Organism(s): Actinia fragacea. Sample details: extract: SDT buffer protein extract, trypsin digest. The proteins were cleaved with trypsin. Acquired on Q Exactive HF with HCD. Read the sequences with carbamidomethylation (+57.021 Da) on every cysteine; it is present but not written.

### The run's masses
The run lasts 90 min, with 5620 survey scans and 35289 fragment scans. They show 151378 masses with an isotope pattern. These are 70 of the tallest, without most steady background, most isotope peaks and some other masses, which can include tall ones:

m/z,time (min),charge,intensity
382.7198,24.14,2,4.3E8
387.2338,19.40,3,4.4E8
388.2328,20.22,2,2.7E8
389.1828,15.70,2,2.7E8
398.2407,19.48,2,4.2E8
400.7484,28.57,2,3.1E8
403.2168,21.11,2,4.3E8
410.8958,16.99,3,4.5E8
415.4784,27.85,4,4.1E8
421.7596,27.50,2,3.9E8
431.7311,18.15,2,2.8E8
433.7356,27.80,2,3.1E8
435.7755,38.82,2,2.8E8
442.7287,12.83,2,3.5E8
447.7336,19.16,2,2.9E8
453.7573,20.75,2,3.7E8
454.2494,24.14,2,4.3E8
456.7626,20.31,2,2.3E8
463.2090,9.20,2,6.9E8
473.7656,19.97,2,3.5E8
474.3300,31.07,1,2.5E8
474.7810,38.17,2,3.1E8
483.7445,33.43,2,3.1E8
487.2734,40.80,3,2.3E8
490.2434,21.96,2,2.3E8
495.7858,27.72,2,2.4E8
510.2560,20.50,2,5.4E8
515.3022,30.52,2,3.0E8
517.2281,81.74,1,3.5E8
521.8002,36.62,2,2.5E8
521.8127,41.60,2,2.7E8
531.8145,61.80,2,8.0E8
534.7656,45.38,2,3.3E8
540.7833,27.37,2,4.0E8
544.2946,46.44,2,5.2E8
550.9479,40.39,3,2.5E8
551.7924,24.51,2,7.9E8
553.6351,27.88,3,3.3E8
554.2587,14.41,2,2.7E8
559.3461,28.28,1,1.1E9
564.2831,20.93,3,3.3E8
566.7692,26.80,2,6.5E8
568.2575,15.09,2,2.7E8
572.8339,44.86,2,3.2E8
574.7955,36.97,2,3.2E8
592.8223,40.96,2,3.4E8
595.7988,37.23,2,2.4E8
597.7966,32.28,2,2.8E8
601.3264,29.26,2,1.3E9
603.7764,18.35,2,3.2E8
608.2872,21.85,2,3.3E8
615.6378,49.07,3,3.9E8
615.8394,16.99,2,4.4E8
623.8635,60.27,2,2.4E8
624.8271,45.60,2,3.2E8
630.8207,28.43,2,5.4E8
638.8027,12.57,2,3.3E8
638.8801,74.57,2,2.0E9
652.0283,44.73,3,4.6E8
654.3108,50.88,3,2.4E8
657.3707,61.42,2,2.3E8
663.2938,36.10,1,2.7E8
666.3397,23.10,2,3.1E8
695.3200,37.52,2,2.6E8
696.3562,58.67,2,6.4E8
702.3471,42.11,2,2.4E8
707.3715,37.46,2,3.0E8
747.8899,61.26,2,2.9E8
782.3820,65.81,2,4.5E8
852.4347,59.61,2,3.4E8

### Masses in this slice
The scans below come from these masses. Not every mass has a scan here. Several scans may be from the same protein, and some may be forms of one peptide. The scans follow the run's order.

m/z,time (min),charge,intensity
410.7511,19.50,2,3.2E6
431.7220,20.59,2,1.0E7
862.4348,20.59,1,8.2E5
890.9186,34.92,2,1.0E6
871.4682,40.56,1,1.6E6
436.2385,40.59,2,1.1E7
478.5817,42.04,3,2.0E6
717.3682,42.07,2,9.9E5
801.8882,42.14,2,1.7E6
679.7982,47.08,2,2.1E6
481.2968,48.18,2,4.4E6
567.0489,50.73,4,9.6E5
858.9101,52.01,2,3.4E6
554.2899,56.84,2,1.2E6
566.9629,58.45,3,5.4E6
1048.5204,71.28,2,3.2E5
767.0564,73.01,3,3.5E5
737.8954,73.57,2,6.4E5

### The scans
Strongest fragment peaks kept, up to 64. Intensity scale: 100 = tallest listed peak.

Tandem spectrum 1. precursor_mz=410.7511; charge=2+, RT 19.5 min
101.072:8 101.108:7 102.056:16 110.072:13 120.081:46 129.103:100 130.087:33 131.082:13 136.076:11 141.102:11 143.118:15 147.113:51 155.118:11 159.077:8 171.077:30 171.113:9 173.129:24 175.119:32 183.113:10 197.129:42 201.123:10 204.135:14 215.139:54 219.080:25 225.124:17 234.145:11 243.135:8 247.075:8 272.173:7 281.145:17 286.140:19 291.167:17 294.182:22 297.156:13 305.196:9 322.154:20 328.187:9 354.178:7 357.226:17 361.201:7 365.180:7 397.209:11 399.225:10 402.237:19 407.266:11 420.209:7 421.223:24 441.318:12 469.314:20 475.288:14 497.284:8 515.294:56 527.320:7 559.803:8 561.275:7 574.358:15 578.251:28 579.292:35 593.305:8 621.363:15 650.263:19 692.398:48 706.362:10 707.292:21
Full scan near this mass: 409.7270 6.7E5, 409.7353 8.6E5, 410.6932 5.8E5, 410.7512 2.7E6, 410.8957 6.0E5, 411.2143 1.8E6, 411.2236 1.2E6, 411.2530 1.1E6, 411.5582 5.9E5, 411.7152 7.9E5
Proposed peptide: KAVDLFK, 0.99
Protein: Calcium-binding protein LPS1-alpha-like (LOC116299632, A0A6P8IDD9, Actinia tenebrosa)
Interpreted peaks:
101.108 a_1
120.081 Imm-F
129.103 y_1-H2O
130.087 y_1-NH3
147.113 y_1
183.113 b_2-NH3
286.140 AVD internal
294.182 y_2
328.187 VDL internal
397.209 b_4-NH3
399.225 AVDL internal
402.237 precursor-NH3++
407.266 y_3
527.320 b_5
621.363 y_5
692.398 y_6

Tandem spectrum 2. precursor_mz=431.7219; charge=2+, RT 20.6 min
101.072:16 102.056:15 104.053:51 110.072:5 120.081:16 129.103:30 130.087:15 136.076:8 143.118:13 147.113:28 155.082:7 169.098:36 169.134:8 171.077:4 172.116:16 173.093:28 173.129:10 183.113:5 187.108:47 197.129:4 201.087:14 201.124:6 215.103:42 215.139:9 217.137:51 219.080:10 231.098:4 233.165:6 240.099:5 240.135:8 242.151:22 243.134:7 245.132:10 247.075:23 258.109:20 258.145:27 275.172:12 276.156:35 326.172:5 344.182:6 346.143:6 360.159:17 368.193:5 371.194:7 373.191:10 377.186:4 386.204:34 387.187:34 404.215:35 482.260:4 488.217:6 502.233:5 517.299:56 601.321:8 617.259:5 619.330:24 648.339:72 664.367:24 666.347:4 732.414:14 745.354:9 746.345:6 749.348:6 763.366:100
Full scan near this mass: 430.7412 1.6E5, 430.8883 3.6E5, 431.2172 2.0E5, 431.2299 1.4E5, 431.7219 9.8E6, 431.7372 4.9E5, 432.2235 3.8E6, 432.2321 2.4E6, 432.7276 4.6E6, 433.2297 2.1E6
Proposed peptide: VDMLQEK, 0.99
Protein: Tetraspanin (LOC116307442, A0A6P8J6P9, Actinia tenebrosa)
Interpreted peaks:
101.072 Imm-Q
102.056 Imm-E
104.053 Imm-M
129.103 y_1-H2O
130.087 y_1-NH3
147.113 y_1
187.108 a_2
215.103 b_2
217.137 ML-CO internal
219.080 DM-CO internal
240.099 QE-H2O internal
242.151 LQ internal
245.132 ML internal
247.075 DM internal
258.109 QE internal
258.145 y_2-H2O
276.156 y_2
346.143 b_3
360.159 DML internal
371.194 LQE internal
373.191 MLQ internal
386.204 y_3-H2O
387.187 y_3-NH3
404.215 y_3
488.217 DMLQ internal
502.233 MLQE internal
517.299 y_4
648.339 y_5
745.354 y_6-H2O
746.345 y_6-NH3
763.366 y_6

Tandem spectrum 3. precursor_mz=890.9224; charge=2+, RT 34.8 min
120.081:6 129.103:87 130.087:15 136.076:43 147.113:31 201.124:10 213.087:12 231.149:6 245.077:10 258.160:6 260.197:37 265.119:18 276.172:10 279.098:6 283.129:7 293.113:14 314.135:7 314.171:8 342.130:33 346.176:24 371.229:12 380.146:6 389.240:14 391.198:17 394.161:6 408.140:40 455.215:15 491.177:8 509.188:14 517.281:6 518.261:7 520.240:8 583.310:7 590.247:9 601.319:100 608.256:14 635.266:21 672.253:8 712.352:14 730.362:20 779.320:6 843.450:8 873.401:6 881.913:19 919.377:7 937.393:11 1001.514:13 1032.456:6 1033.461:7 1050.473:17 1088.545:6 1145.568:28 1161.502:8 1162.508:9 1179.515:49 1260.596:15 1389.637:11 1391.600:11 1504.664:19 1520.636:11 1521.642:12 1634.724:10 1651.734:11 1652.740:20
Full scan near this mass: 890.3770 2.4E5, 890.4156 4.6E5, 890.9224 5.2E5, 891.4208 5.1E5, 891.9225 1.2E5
Proposed peptide: KFDEDGSGTIEPDELK via the M+1 peak, 0.99
Protein: Calcium-binding protein LPS1-alpha-like (LOC116299632, A0A6P8IDD9, Actinia tenebrosa)
Interpreted peaks:
120.081 Imm-F
129.103 y_1-H2O
130.087 y_1-NH3
147.113 y_1
213.087 PD internal
245.077 DE internal
258.160 b_2-H2O
260.197 y_2
276.172 b_2
342.130 EPD internal
371.229 y_3-H2O
389.240 y_3
391.198 b_3
455.215 IEPD internal
520.240 b_4
583.310 y_5-H2O
601.319 y_5
635.266 b_5
712.352 y_6-H2O
730.362 y_6
779.320 b_7
843.450 y_7
881.913 precursor-NH3++
919.377 b_9-H2O
937.393 b_9
1001.514 y_9
1032.456 b_10-H2O
1033.461 b_10-H2O isotope
1050.473 b_10
1088.545 y_10
1145.568 y_11
1161.502 b_11-H2O
1162.508 b_11-H2O isotope
1179.515 b_11
1260.596 y_12
1389.637 y_13
1391.600 b_13
1504.664 y_14
1520.636 b_14
1521.642 b_14 isotope
1651.734 y_15
1652.740 y_15 isotope

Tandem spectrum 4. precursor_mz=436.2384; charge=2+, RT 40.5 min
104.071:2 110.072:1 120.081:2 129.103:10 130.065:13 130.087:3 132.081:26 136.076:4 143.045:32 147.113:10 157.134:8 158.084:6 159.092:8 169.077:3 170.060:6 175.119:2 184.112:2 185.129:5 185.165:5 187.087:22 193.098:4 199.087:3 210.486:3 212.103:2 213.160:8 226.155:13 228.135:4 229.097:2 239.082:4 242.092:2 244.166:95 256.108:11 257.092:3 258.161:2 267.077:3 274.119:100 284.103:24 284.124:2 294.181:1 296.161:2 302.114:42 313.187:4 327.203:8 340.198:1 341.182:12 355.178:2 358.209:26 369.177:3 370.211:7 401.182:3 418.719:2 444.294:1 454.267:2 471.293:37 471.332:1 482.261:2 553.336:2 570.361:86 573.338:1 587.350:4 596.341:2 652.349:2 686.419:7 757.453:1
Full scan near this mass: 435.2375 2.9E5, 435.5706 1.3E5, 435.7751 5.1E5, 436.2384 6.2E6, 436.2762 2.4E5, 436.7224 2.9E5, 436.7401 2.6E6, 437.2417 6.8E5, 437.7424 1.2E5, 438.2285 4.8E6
Proposed peptide: DWVLNPK, 0.99
Protein: Tetraspanin (LOC116307442, A0A6P8J6P9, Actinia tenebrosa)
Interpreted peaks:
129.103 y_1-H2O
130.087 y_1-NH3
147.113 y_1
159.092 Imm-W
185.165 VL-CO internal
212.103 NP internal
213.160 VL internal
226.155 y_2-H2O
228.135 LN internal
244.166 y_2
274.119 a_2
284.103 b_2-H2O
302.114 b_2
327.203 VLN internal
340.198 y_3-H2O
341.182 y_3-NH3
358.209 y_3
370.211 y_6-NH3++
401.182 b_3
454.267 y_4-NH3
471.293 y_4
553.336 y_5-NH3
570.361 y_5

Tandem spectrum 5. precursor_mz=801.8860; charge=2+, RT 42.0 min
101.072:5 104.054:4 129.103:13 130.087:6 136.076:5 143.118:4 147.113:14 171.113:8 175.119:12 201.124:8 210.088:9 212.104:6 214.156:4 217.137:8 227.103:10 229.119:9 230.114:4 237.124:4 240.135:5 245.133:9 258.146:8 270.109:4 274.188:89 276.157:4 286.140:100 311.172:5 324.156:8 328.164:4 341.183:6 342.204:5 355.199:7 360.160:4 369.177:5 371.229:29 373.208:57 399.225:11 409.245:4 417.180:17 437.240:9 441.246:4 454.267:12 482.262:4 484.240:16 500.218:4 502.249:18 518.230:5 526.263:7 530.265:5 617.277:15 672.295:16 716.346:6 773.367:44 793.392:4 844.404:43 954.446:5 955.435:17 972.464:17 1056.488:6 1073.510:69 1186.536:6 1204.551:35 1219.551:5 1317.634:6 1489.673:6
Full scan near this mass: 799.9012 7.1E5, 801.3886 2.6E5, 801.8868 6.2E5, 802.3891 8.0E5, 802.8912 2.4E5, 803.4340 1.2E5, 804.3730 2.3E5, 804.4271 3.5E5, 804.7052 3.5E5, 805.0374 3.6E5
Proposed peptide: IGDLMTQAGVDEPEK, 0.99
Protein: Heat shock factor-binding protein 1 (LOC116299072, A0A6P8ICN9, Actinia tenebrosa)
Interpreted peaks:
101.072 Imm-Q
104.054 Imm-M
129.103 y_1-H2O
130.087 y_1-NH3
143.118 a_2
147.113 y_1
171.113 b_2
201.124 DL-CO internal
212.104 TQ-H2O internal
217.137 LM-CO internal
227.103 EP internal
229.119 DL internal
230.114 TQ internal
245.133 LM internal
258.146 a_3
276.157 y_2
286.140 b_3
355.199 y_3-H2O
360.160 DLM internal
371.229 a_4
373.208 y_3
399.225 b_4
417.180 GDLM internal
484.240 y_4-H2O
502.249 y_4
530.265 b_5
617.277 y_5
716.346 y_6
773.367 y_7
844.404 y_8
954.446 y_9-H2O
955.435 y_9-NH3
972.464 y_9
1056.488 y_10-NH3
1073.510 y_10
1186.536 y_11-H2O
1204.551 y_11
1317.634 y_12
1489.673 y_14

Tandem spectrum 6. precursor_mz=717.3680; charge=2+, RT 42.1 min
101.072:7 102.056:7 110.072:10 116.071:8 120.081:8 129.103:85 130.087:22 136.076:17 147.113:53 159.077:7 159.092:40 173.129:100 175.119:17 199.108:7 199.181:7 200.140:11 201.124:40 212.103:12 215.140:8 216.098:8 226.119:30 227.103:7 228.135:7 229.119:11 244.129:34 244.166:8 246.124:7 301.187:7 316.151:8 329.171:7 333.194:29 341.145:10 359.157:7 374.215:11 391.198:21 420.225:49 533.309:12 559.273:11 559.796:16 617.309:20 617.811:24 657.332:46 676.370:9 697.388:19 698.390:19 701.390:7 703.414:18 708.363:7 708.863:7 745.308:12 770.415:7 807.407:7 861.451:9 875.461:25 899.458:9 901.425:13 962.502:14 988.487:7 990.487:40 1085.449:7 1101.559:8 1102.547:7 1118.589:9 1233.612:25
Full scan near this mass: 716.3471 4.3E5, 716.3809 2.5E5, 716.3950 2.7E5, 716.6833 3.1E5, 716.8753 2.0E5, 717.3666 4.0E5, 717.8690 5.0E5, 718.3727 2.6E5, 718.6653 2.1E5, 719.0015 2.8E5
Proposed peptide: SIDKDGDGLISWK, 0.99
Protein: 45 kDa calcium-binding protein (LOC116293899, A0A6P8HX42, Actinia tenebrosa)
Interpreted peaks:
129.103 y_1-H2O
130.087 y_1-NH3
147.113 y_1
159.092 Imm-W
173.129 a_2
201.124 b_2
229.119 ID internal
244.129 DK internal
316.151 b_3
333.194 y_2
359.157 DKD internal
420.225 y_3
533.309 y_4
559.273 b_5
559.796 y_10++
617.309 y_11++
617.811 y_11++ isotope
703.414 y_6
708.363 precursor-H2O++
708.863 precursor-H2O++ isotope
875.461 y_8
901.425 b_9
990.487 y_9
1118.589 y_10
1233.612 y_11

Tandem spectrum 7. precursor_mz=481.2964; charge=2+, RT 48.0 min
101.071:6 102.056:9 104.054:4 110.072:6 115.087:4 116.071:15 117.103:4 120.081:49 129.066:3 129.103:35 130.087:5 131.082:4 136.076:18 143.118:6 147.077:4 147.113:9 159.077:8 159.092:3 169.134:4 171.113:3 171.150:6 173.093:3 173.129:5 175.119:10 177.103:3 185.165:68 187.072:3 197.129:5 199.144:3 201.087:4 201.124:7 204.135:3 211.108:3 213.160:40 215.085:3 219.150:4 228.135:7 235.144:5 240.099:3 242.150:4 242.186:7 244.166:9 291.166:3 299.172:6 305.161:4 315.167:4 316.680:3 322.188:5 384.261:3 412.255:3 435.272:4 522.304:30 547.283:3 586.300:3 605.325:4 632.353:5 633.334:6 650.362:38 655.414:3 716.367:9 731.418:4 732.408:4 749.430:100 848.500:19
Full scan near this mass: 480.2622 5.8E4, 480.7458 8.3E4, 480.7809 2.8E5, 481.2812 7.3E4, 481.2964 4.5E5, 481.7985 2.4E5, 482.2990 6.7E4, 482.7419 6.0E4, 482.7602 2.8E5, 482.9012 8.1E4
Proposed peptide: IVVQSLFR, 0.99
Protein: a variant or close relative of Calcium-binding protein LPS1-alpha-like (LOC116299632, A0A6P8IDD9, Actinia tenebrosa)
Interpreted peaks:
101.071 Imm-Q
120.081 Imm-F
171.150 VV-CO internal
173.129 SL-CO internal
175.119 y_1
185.165 a_2
199.144 VV internal
201.124 SL internal
213.160 b_2
228.135 VQ internal
305.161 y_2-NH3
315.167 VQS internal
316.680 y_5-H2O++
322.188 y_2
435.272 y_3
522.304 y_4
632.353 y_5-H2O
633.334 y_5-NH3
650.362 y_5
731.418 y_6-H2O
732.408 y_6-NH3
749.430 y_6
848.500 y_7

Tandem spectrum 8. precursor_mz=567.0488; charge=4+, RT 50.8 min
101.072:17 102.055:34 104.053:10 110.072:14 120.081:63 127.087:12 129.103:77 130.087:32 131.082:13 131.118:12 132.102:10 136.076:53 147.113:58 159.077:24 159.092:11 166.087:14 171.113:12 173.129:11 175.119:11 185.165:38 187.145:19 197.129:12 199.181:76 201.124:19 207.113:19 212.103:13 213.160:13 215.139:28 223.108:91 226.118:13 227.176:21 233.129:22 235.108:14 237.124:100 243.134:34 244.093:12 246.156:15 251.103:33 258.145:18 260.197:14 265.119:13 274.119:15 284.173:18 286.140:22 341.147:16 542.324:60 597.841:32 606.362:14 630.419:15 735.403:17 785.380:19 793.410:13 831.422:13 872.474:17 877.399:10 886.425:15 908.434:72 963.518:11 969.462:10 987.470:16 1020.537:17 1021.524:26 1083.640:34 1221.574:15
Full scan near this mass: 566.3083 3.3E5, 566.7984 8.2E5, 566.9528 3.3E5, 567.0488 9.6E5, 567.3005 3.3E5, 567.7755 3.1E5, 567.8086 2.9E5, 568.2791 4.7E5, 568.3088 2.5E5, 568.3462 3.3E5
Proposed peptide: TYDKDASGTIEPNELKELLK via the M+1 peak, 0.90
Protein: Calcium-binding protein LPS1-alpha-like (LOC116299632, A0A6P8IDD9, Actinia tenebrosa)
Interpreted peaks:
102.055 Imm-E
129.103 y_1-H2O
130.087 y_1-NH3
136.076 Imm-Y
147.113 y_1
187.145 y_3++
237.124 a_2
260.197 y_2
265.119 b_2
341.147 EPN internal
542.324 y_9++
597.841 y_10-H2O++
630.419 y_5
1083.640 y_9

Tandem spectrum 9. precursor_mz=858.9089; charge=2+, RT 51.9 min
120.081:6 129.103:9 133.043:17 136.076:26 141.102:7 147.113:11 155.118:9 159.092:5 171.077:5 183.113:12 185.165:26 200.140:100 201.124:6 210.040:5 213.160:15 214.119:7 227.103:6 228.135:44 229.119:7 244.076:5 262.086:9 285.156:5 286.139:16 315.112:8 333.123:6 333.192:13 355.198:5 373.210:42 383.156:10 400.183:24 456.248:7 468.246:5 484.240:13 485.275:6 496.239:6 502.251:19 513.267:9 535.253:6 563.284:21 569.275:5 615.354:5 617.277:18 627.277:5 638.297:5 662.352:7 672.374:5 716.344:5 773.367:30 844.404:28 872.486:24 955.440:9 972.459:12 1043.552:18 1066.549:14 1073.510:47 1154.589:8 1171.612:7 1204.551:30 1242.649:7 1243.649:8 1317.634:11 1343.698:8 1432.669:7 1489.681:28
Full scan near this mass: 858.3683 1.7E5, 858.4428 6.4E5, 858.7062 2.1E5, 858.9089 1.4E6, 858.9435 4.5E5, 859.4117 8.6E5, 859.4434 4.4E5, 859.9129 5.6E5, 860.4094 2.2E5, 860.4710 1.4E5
Relative to scan 5, this peptide measures about 114.05 Da heavier. Recurring here: scan 5's y_6, y_7, y_8, y_9, y_10, y_11, y_12 and y_14. Shifted by that mass: scan 5's b_2 to 285.156 (b_3 here), b_3 to 400.183 (b_4 here), b_4 to 513.267 (b_5 here).
Proposed peptide: NIGDLMTQAGVDEPEK, 0.99
Protein: Heat shock factor-binding protein 1 (LOC116299072, A0A6P8ICN9, Actinia tenebrosa)
Interpreted peaks:
129.103 y_1-H2O
147.113 y_1
200.140 a_2
201.124 DL-CO internal
227.103 EP internal
228.135 b_2
229.119 DL internal
285.156 b_3
286.139 IGD internal
355.198 y_3-H2O
373.210 y_3
383.156 b_4-NH3
400.183 b_4
484.240 y_4-H2O
485.275 a_5
496.239 b_5-NH3
502.251 y_4
513.267 b_5
617.277 y_5
627.277 b_6-NH3
716.344 y_6
773.367 y_7
844.404 y_8
955.440 y_9-NH3
972.459 y_9
1073.510 y_10
1204.551 y_11
1317.634 y_12
1432.669 y_13
1489.681 y_14
Probable co-eluting peptide: LVCTAQGNPLVTEWK/2 at m/z 858.44, with b_2 213.160, y_2 333.192, y_4 563.284, y_5 662.352, y_7 872.486, y_9 1043.552, y_10 1171.612, y_11 1242.649, y_12 1343.698

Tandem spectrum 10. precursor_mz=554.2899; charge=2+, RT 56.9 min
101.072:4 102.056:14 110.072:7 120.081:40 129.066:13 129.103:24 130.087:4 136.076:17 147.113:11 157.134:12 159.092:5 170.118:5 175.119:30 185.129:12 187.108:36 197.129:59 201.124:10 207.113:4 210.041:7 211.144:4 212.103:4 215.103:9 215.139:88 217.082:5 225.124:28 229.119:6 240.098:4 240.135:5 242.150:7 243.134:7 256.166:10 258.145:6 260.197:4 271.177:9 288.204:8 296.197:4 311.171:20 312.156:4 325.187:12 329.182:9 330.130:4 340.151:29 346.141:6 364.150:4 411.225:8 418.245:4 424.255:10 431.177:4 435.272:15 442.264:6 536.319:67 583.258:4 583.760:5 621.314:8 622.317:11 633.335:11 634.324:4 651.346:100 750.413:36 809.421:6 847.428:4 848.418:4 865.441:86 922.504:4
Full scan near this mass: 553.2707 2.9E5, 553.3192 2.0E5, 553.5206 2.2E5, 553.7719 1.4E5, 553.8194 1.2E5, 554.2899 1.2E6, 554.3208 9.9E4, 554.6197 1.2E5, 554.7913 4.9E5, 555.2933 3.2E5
Proposed peptide: EIDVDTFIR, 0.99
Protein: Vacuolar protein sorting-associated protein 37C-like (LOC116301370, A0A6P8IHT9, Actinia tenebrosa)
Interpreted peaks:
102.056 a_1
120.081 Imm-F
175.119 y_1
187.108 DV-CO internal
201.124 ID-CO internal
215.103 DV internal
215.139 a_2
217.082 DT internal
225.124 b_2-H2O
229.119 ID internal
243.134 b_2
271.177 y_2-NH3
288.204 y_2
330.130 DVD internal
340.151 b_3-H2O
346.141 DTF-H2O internal
364.150 DTF internal
418.245 y_3-NH3
431.177 DVDT internal
435.272 y_3
536.319 y_4
633.335 y_5-H2O
634.324 y_5-NH3
651.346 y_5
750.413 y_6
847.428 y_7-H2O
848.418 y_7-NH3
865.441 y_7

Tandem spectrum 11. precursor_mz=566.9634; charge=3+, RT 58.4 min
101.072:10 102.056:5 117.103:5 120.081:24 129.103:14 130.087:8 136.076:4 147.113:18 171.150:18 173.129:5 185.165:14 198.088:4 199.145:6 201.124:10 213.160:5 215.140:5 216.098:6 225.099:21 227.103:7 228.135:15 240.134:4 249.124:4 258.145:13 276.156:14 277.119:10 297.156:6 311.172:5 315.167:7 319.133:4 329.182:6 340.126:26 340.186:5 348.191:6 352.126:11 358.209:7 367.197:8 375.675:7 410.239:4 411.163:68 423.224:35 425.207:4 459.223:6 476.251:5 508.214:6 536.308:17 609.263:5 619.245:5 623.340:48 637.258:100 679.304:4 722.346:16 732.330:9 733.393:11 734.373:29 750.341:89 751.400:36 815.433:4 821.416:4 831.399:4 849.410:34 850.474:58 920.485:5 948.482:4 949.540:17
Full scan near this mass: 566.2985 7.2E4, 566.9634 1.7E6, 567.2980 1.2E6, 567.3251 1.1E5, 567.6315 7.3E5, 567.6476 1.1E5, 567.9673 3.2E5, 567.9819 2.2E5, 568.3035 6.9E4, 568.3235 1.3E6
Proposed peptide: SHDAPEIVVQSLFEK, 0.99
Protein: Calcium-binding protein LPS1-alpha-like (LOC116299632, A0A6P8IDD9, Actinia tenebrosa)
Interpreted peaks:
101.072 Imm-Q
102.056 Imm-E
120.081 Imm-F
129.103 y_1-H2O
130.087 y_1-NH3
147.113 y_1
171.150 VV-CO internal
173.129 SL-CO internal
185.165 IV-CO internal
198.088 QS-H2O internal
199.145 VV internal
201.124 SL internal
213.160 IV internal
216.098 QS internal
225.099 b_2
227.103 PE internal
228.135 VQ internal
249.124 FE-CO internal
258.145 y_2-H2O
276.156 y_2
277.119 FE internal
297.156 VQS-H2O internal
311.172 QSL-H2O internal
315.167 VQS internal
319.133 b_6++
329.182 QSL internal
340.126 b_3
340.186 PEI internal
348.191 SLF internal
367.197 y_6-H2O++
375.675 b_7++
411.163 b_4
423.224 y_3
425.207 b_8++
476.251 QSLF internal
508.214 b_5
536.308 y_4
609.263 a_6
619.245 b_6-H2O
623.340 y_5
637.258 b_6
722.346 a_7
732.330 b_7-H2O
733.393 y_6-H2O
734.373 y_6-NH3
750.341 b_7
751.400 y_6
821.416 a_8
831.399 b_8-H2O
849.410 b_8
850.474 y_7
920.485 a_9
948.482 b_9
949.540 y_8

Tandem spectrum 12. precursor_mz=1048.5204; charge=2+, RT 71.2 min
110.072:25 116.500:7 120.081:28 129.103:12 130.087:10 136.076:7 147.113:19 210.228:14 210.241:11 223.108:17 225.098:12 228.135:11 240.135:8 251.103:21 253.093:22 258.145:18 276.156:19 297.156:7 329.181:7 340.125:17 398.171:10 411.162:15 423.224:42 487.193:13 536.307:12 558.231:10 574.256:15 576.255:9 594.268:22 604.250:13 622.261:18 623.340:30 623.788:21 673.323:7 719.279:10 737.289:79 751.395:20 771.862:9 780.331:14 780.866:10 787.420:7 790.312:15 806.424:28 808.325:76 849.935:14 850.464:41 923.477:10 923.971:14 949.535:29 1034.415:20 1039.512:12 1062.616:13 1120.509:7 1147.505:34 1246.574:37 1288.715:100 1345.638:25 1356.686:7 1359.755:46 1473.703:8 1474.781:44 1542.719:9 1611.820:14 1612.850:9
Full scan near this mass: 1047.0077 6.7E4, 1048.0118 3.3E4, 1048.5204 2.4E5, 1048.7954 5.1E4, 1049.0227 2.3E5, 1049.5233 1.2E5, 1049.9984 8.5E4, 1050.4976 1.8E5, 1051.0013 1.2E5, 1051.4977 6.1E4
Compared with scan 11, this peptide measures about 397.16 Da heavier. Shared peaks include that scan's y_1, y_2, y_3, y_4, y_5, y_6, y_7 and y_8. Shifted by that mass: that scan's b_2 to 622.261 (b_5 here), b_3 to 737.289 (b_6 here), b_4 to 808.325 (b_7 here), b_6 to 1034.415 (b_9 here), b_7 to 1147.505 (b_10 here).
Proposed peptide: SYFSHDAPEIVVQSLFEK, 0.99
Protein: Calcium-binding protein LPS1-alpha-like (LOC116299632, A0A6P8IDD9, Actinia tenebrosa)
Interpreted peaks:
110.072 Imm-H
120.081 Imm-F
129.103 y_1-H2O
130.087 y_1-NH3
136.076 Imm-Y
147.113 y_1
223.108 a_2
225.098 SH internal
228.135 VQ internal
251.103 b_2
253.093 HD internal
258.145 y_2-H2O
276.156 y_2
329.181 QSL internal
340.125 SHD internal
398.171 b_3
411.162 SHDA internal
423.224 y_3
487.193 FSHD internal
536.307 y_4
574.256 b_10++
594.268 a_5
604.250 b_5-H2O
622.261 b_5
623.340 y_5
623.788 b_11++
673.323 b_12++
719.279 b_6-H2O
737.289 b_6
751.395 y_6
771.862 b_14-H2O++
780.331 a_7
780.866 b_14++
790.312 b_7-H2O
806.424 y_14++
808.325 b_7
849.935 y_15++
850.464 y_7
923.477 y_16++
923.971 y_16++ isotope
949.535 y_8
1034.415 b_9
1039.512 precursor-H2O++
1062.616 y_9
1147.505 b_10
1246.574 b_11
1288.715 y_11
1345.638 b_12
1359.755 y_12
1473.703 b_13
1474.781 y_13
1542.719 b_14-H2O
1611.820 y_14

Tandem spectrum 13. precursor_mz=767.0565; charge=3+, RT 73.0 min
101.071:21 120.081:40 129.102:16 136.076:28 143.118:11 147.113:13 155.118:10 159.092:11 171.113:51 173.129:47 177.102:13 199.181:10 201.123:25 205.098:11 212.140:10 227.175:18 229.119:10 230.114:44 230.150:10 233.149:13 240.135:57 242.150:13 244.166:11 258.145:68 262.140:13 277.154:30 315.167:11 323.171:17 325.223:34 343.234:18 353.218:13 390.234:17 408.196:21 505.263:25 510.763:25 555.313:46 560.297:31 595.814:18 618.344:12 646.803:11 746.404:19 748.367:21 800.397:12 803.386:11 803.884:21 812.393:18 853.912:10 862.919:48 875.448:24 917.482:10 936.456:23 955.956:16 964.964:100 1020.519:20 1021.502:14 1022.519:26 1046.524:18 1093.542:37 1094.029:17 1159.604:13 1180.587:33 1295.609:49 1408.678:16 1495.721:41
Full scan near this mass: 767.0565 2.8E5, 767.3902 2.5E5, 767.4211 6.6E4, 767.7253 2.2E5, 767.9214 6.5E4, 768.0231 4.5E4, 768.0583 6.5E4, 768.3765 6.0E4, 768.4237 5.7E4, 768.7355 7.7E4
Proposed peptide: LGSIGFTQSLDSAFEQLDKDK, 0.99
Protein: Calcium-binding protein LPS1-alpha-like (LOC116299632, A0A6P8IDD9, Actinia tenebrosa)
Interpreted peaks:
101.071 Imm-Q
120.081 Imm-F
129.102 y_1-H2O
143.118 a_2
147.113 y_1
171.113 b_2
173.129 SI-CO internal
177.102 GF-CO internal
201.123 SI internal
205.098 GF internal
229.119 LD internal
230.114 TQ internal
230.150 a_3
240.135 b_3-H2O
242.150 QL internal
258.145 b_3
262.140 y_2
315.167 GSIG internal
353.218 b_4-H2O
390.234 y_3
505.263 y_4
618.344 y_5
746.404 y_6
748.367 y_13++
803.386 y_14-H2O++
803.884 y_14-NH3++
812.393 y_14++
853.912 y_15-H2O++
862.919 y_15++
875.448 y_7
936.456 y_16++
955.956 y_17-H2O++
964.964 y_17++
1021.502 y_18++
1022.519 y_8
1093.542 y_9
1180.587 y_10
1295.609 y_11
1408.678 y_12
1495.721 y_13

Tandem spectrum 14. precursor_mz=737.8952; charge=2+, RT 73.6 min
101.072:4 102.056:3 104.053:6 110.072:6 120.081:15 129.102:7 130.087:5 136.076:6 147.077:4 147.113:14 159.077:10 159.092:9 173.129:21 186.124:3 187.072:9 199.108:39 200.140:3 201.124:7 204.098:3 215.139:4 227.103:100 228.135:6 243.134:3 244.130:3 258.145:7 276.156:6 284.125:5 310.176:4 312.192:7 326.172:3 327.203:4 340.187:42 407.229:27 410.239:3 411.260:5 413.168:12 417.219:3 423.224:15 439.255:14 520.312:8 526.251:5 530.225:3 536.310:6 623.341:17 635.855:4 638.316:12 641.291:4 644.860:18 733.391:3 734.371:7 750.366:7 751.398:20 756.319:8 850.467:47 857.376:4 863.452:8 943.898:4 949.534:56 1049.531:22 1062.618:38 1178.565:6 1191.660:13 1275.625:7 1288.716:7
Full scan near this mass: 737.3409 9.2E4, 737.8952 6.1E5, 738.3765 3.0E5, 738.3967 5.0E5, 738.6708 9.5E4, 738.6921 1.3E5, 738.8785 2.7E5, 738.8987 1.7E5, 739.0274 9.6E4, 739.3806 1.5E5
Relative to scan 11, the neutral mass is about 224.09 Da lighter. The peaks in common include scan 11's y_1, y_2, y_3, y_4, y_5, y_6, y_7 and y_8. Shifted by that mass: that scan's b_4 to 187.072 (b_2 here), b_5 to 284.125 (b_3 here), b_6 to 413.168 (b_4 here), b_7 to 526.251 (b_5 here).
Proposed peptide: DAPEIVVQSLFEK, 0.99
Protein: Calcium-binding protein LPS1-alpha-like (LOC116299632, A0A6P8IDD9, Actinia tenebrosa)
Interpreted peaks:
101.072 Imm-Q
102.056 Imm-E
120.081 Imm-F
129.102 y_1-H2O
130.087 y_1-NH3
147.113 y_1
159.077 a_2
173.129 SL-CO internal
187.072 b_2
199.108 PE-CO internal
200.140 VQ-CO internal
201.124 SL internal
215.139 EI-CO internal
227.103 PE internal
228.135 VQ internal
243.134 EI internal
258.145 y_2-H2O
276.156 y_2
284.125 b_3
327.203 VVQ internal
340.187 PEI internal
413.168 b_4
423.224 y_3
439.255 PEIV internal
526.251 b_5
536.310 y_4
623.341 y_5
635.855 y_11-H2O++
644.860 y_11++
733.391 y_6-H2O
734.371 y_6-NH3
751.398 y_6
850.467 y_7
949.534 y_8
1062.618 y_9
1191.660 y_10
1288.716 y_11

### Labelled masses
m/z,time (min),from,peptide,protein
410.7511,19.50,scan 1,KAVDLFK,Calcium-binding protein LPS1-alpha-like (A0A6P8IDD9)
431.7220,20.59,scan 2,VDMLQEK,Tetraspanin (A0A6P8J6P9)
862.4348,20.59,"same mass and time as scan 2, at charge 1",VDMLQEK,Tetraspanin (A0A6P8J6P9)
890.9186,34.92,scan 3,KFDEDGSGTIEPDELK via the M+1 peak,Calcium-binding protein LPS1-alpha-like (A0A6P8IDD9)
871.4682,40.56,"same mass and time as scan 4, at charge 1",DWVLNPK,Tetraspanin (A0A6P8J6P9)
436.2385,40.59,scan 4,DWVLNPK,Tetraspanin (A0A6P8J6P9)
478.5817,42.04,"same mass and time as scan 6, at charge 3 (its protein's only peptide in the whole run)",SIDKDGDGLISWK,45 kDa calcium-binding protein (A0A6P8HX42) (rests on one peptide)
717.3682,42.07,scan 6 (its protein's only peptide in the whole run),SIDKDGDGLISWK,45 kDa calcium-binding protein (A0A6P8HX42) (rests on one peptide)
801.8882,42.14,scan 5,IGDLMTQAGVDEPEK,Heat shock factor-binding protein 1 (A0A6P8ICN9)
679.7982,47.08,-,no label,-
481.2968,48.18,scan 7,IVVQSLFR,a variant or close relative of Calcium-binding protein LPS1-alpha-like (A0A6P8IDD9)
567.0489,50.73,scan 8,TYDKDASGTIEPNELKELLK via the M+1 peak,Calcium-binding protein LPS1-alpha-like (A0A6P8IDD9)
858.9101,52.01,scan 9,NIGDLMTQAGVDEPEK,Heat shock factor-binding protein 1 (A0A6P8ICN9)
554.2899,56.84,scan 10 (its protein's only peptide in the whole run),EIDVDTFIR,Vacuolar protein sorting-associated protein 37C-like (A0A6P8IHT9) (rests on one peptide)
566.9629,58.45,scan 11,SHDAPEIVVQSLFEK,Calcium-binding protein LPS1-alpha-like (A0A6P8IDD9)
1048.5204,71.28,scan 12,SYFSHDAPEIVVQSLFEK,Calcium-binding protein LPS1-alpha-like (A0A6P8IDD9)
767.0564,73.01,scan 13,LGSIGFTQSLDSAFEQLDKDK,Calcium-binding protein LPS1-alpha-like (A0A6P8IDD9)
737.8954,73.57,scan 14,DAPEIVVQSLFEK,Calcium-binding protein LPS1-alpha-like (A0A6P8IDD9)

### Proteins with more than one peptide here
- Scans 1, 3, 7, 8, 11, 12, 13 and 14: 8 peptides of Calcium-binding protein LPS1-alpha-like (LOC116299632, A0A6P8IDD9, Actinia tenebrosa) or of its close relatives.
- Scans 2 and 4: 2 peptides of Tetraspanin (LOC116307442, A0A6P8J6P9, Actinia tenebrosa). These scans cover residues 137-143 and 154-160 of its 245 residues.
- Scans 5 and 9: 2 peptides of Heat shock factor-binding protein 1 (LOC116299072, A0A6P8ICN9, Actinia tenebrosa). These scans cover residues 59-74 of its 74 residues.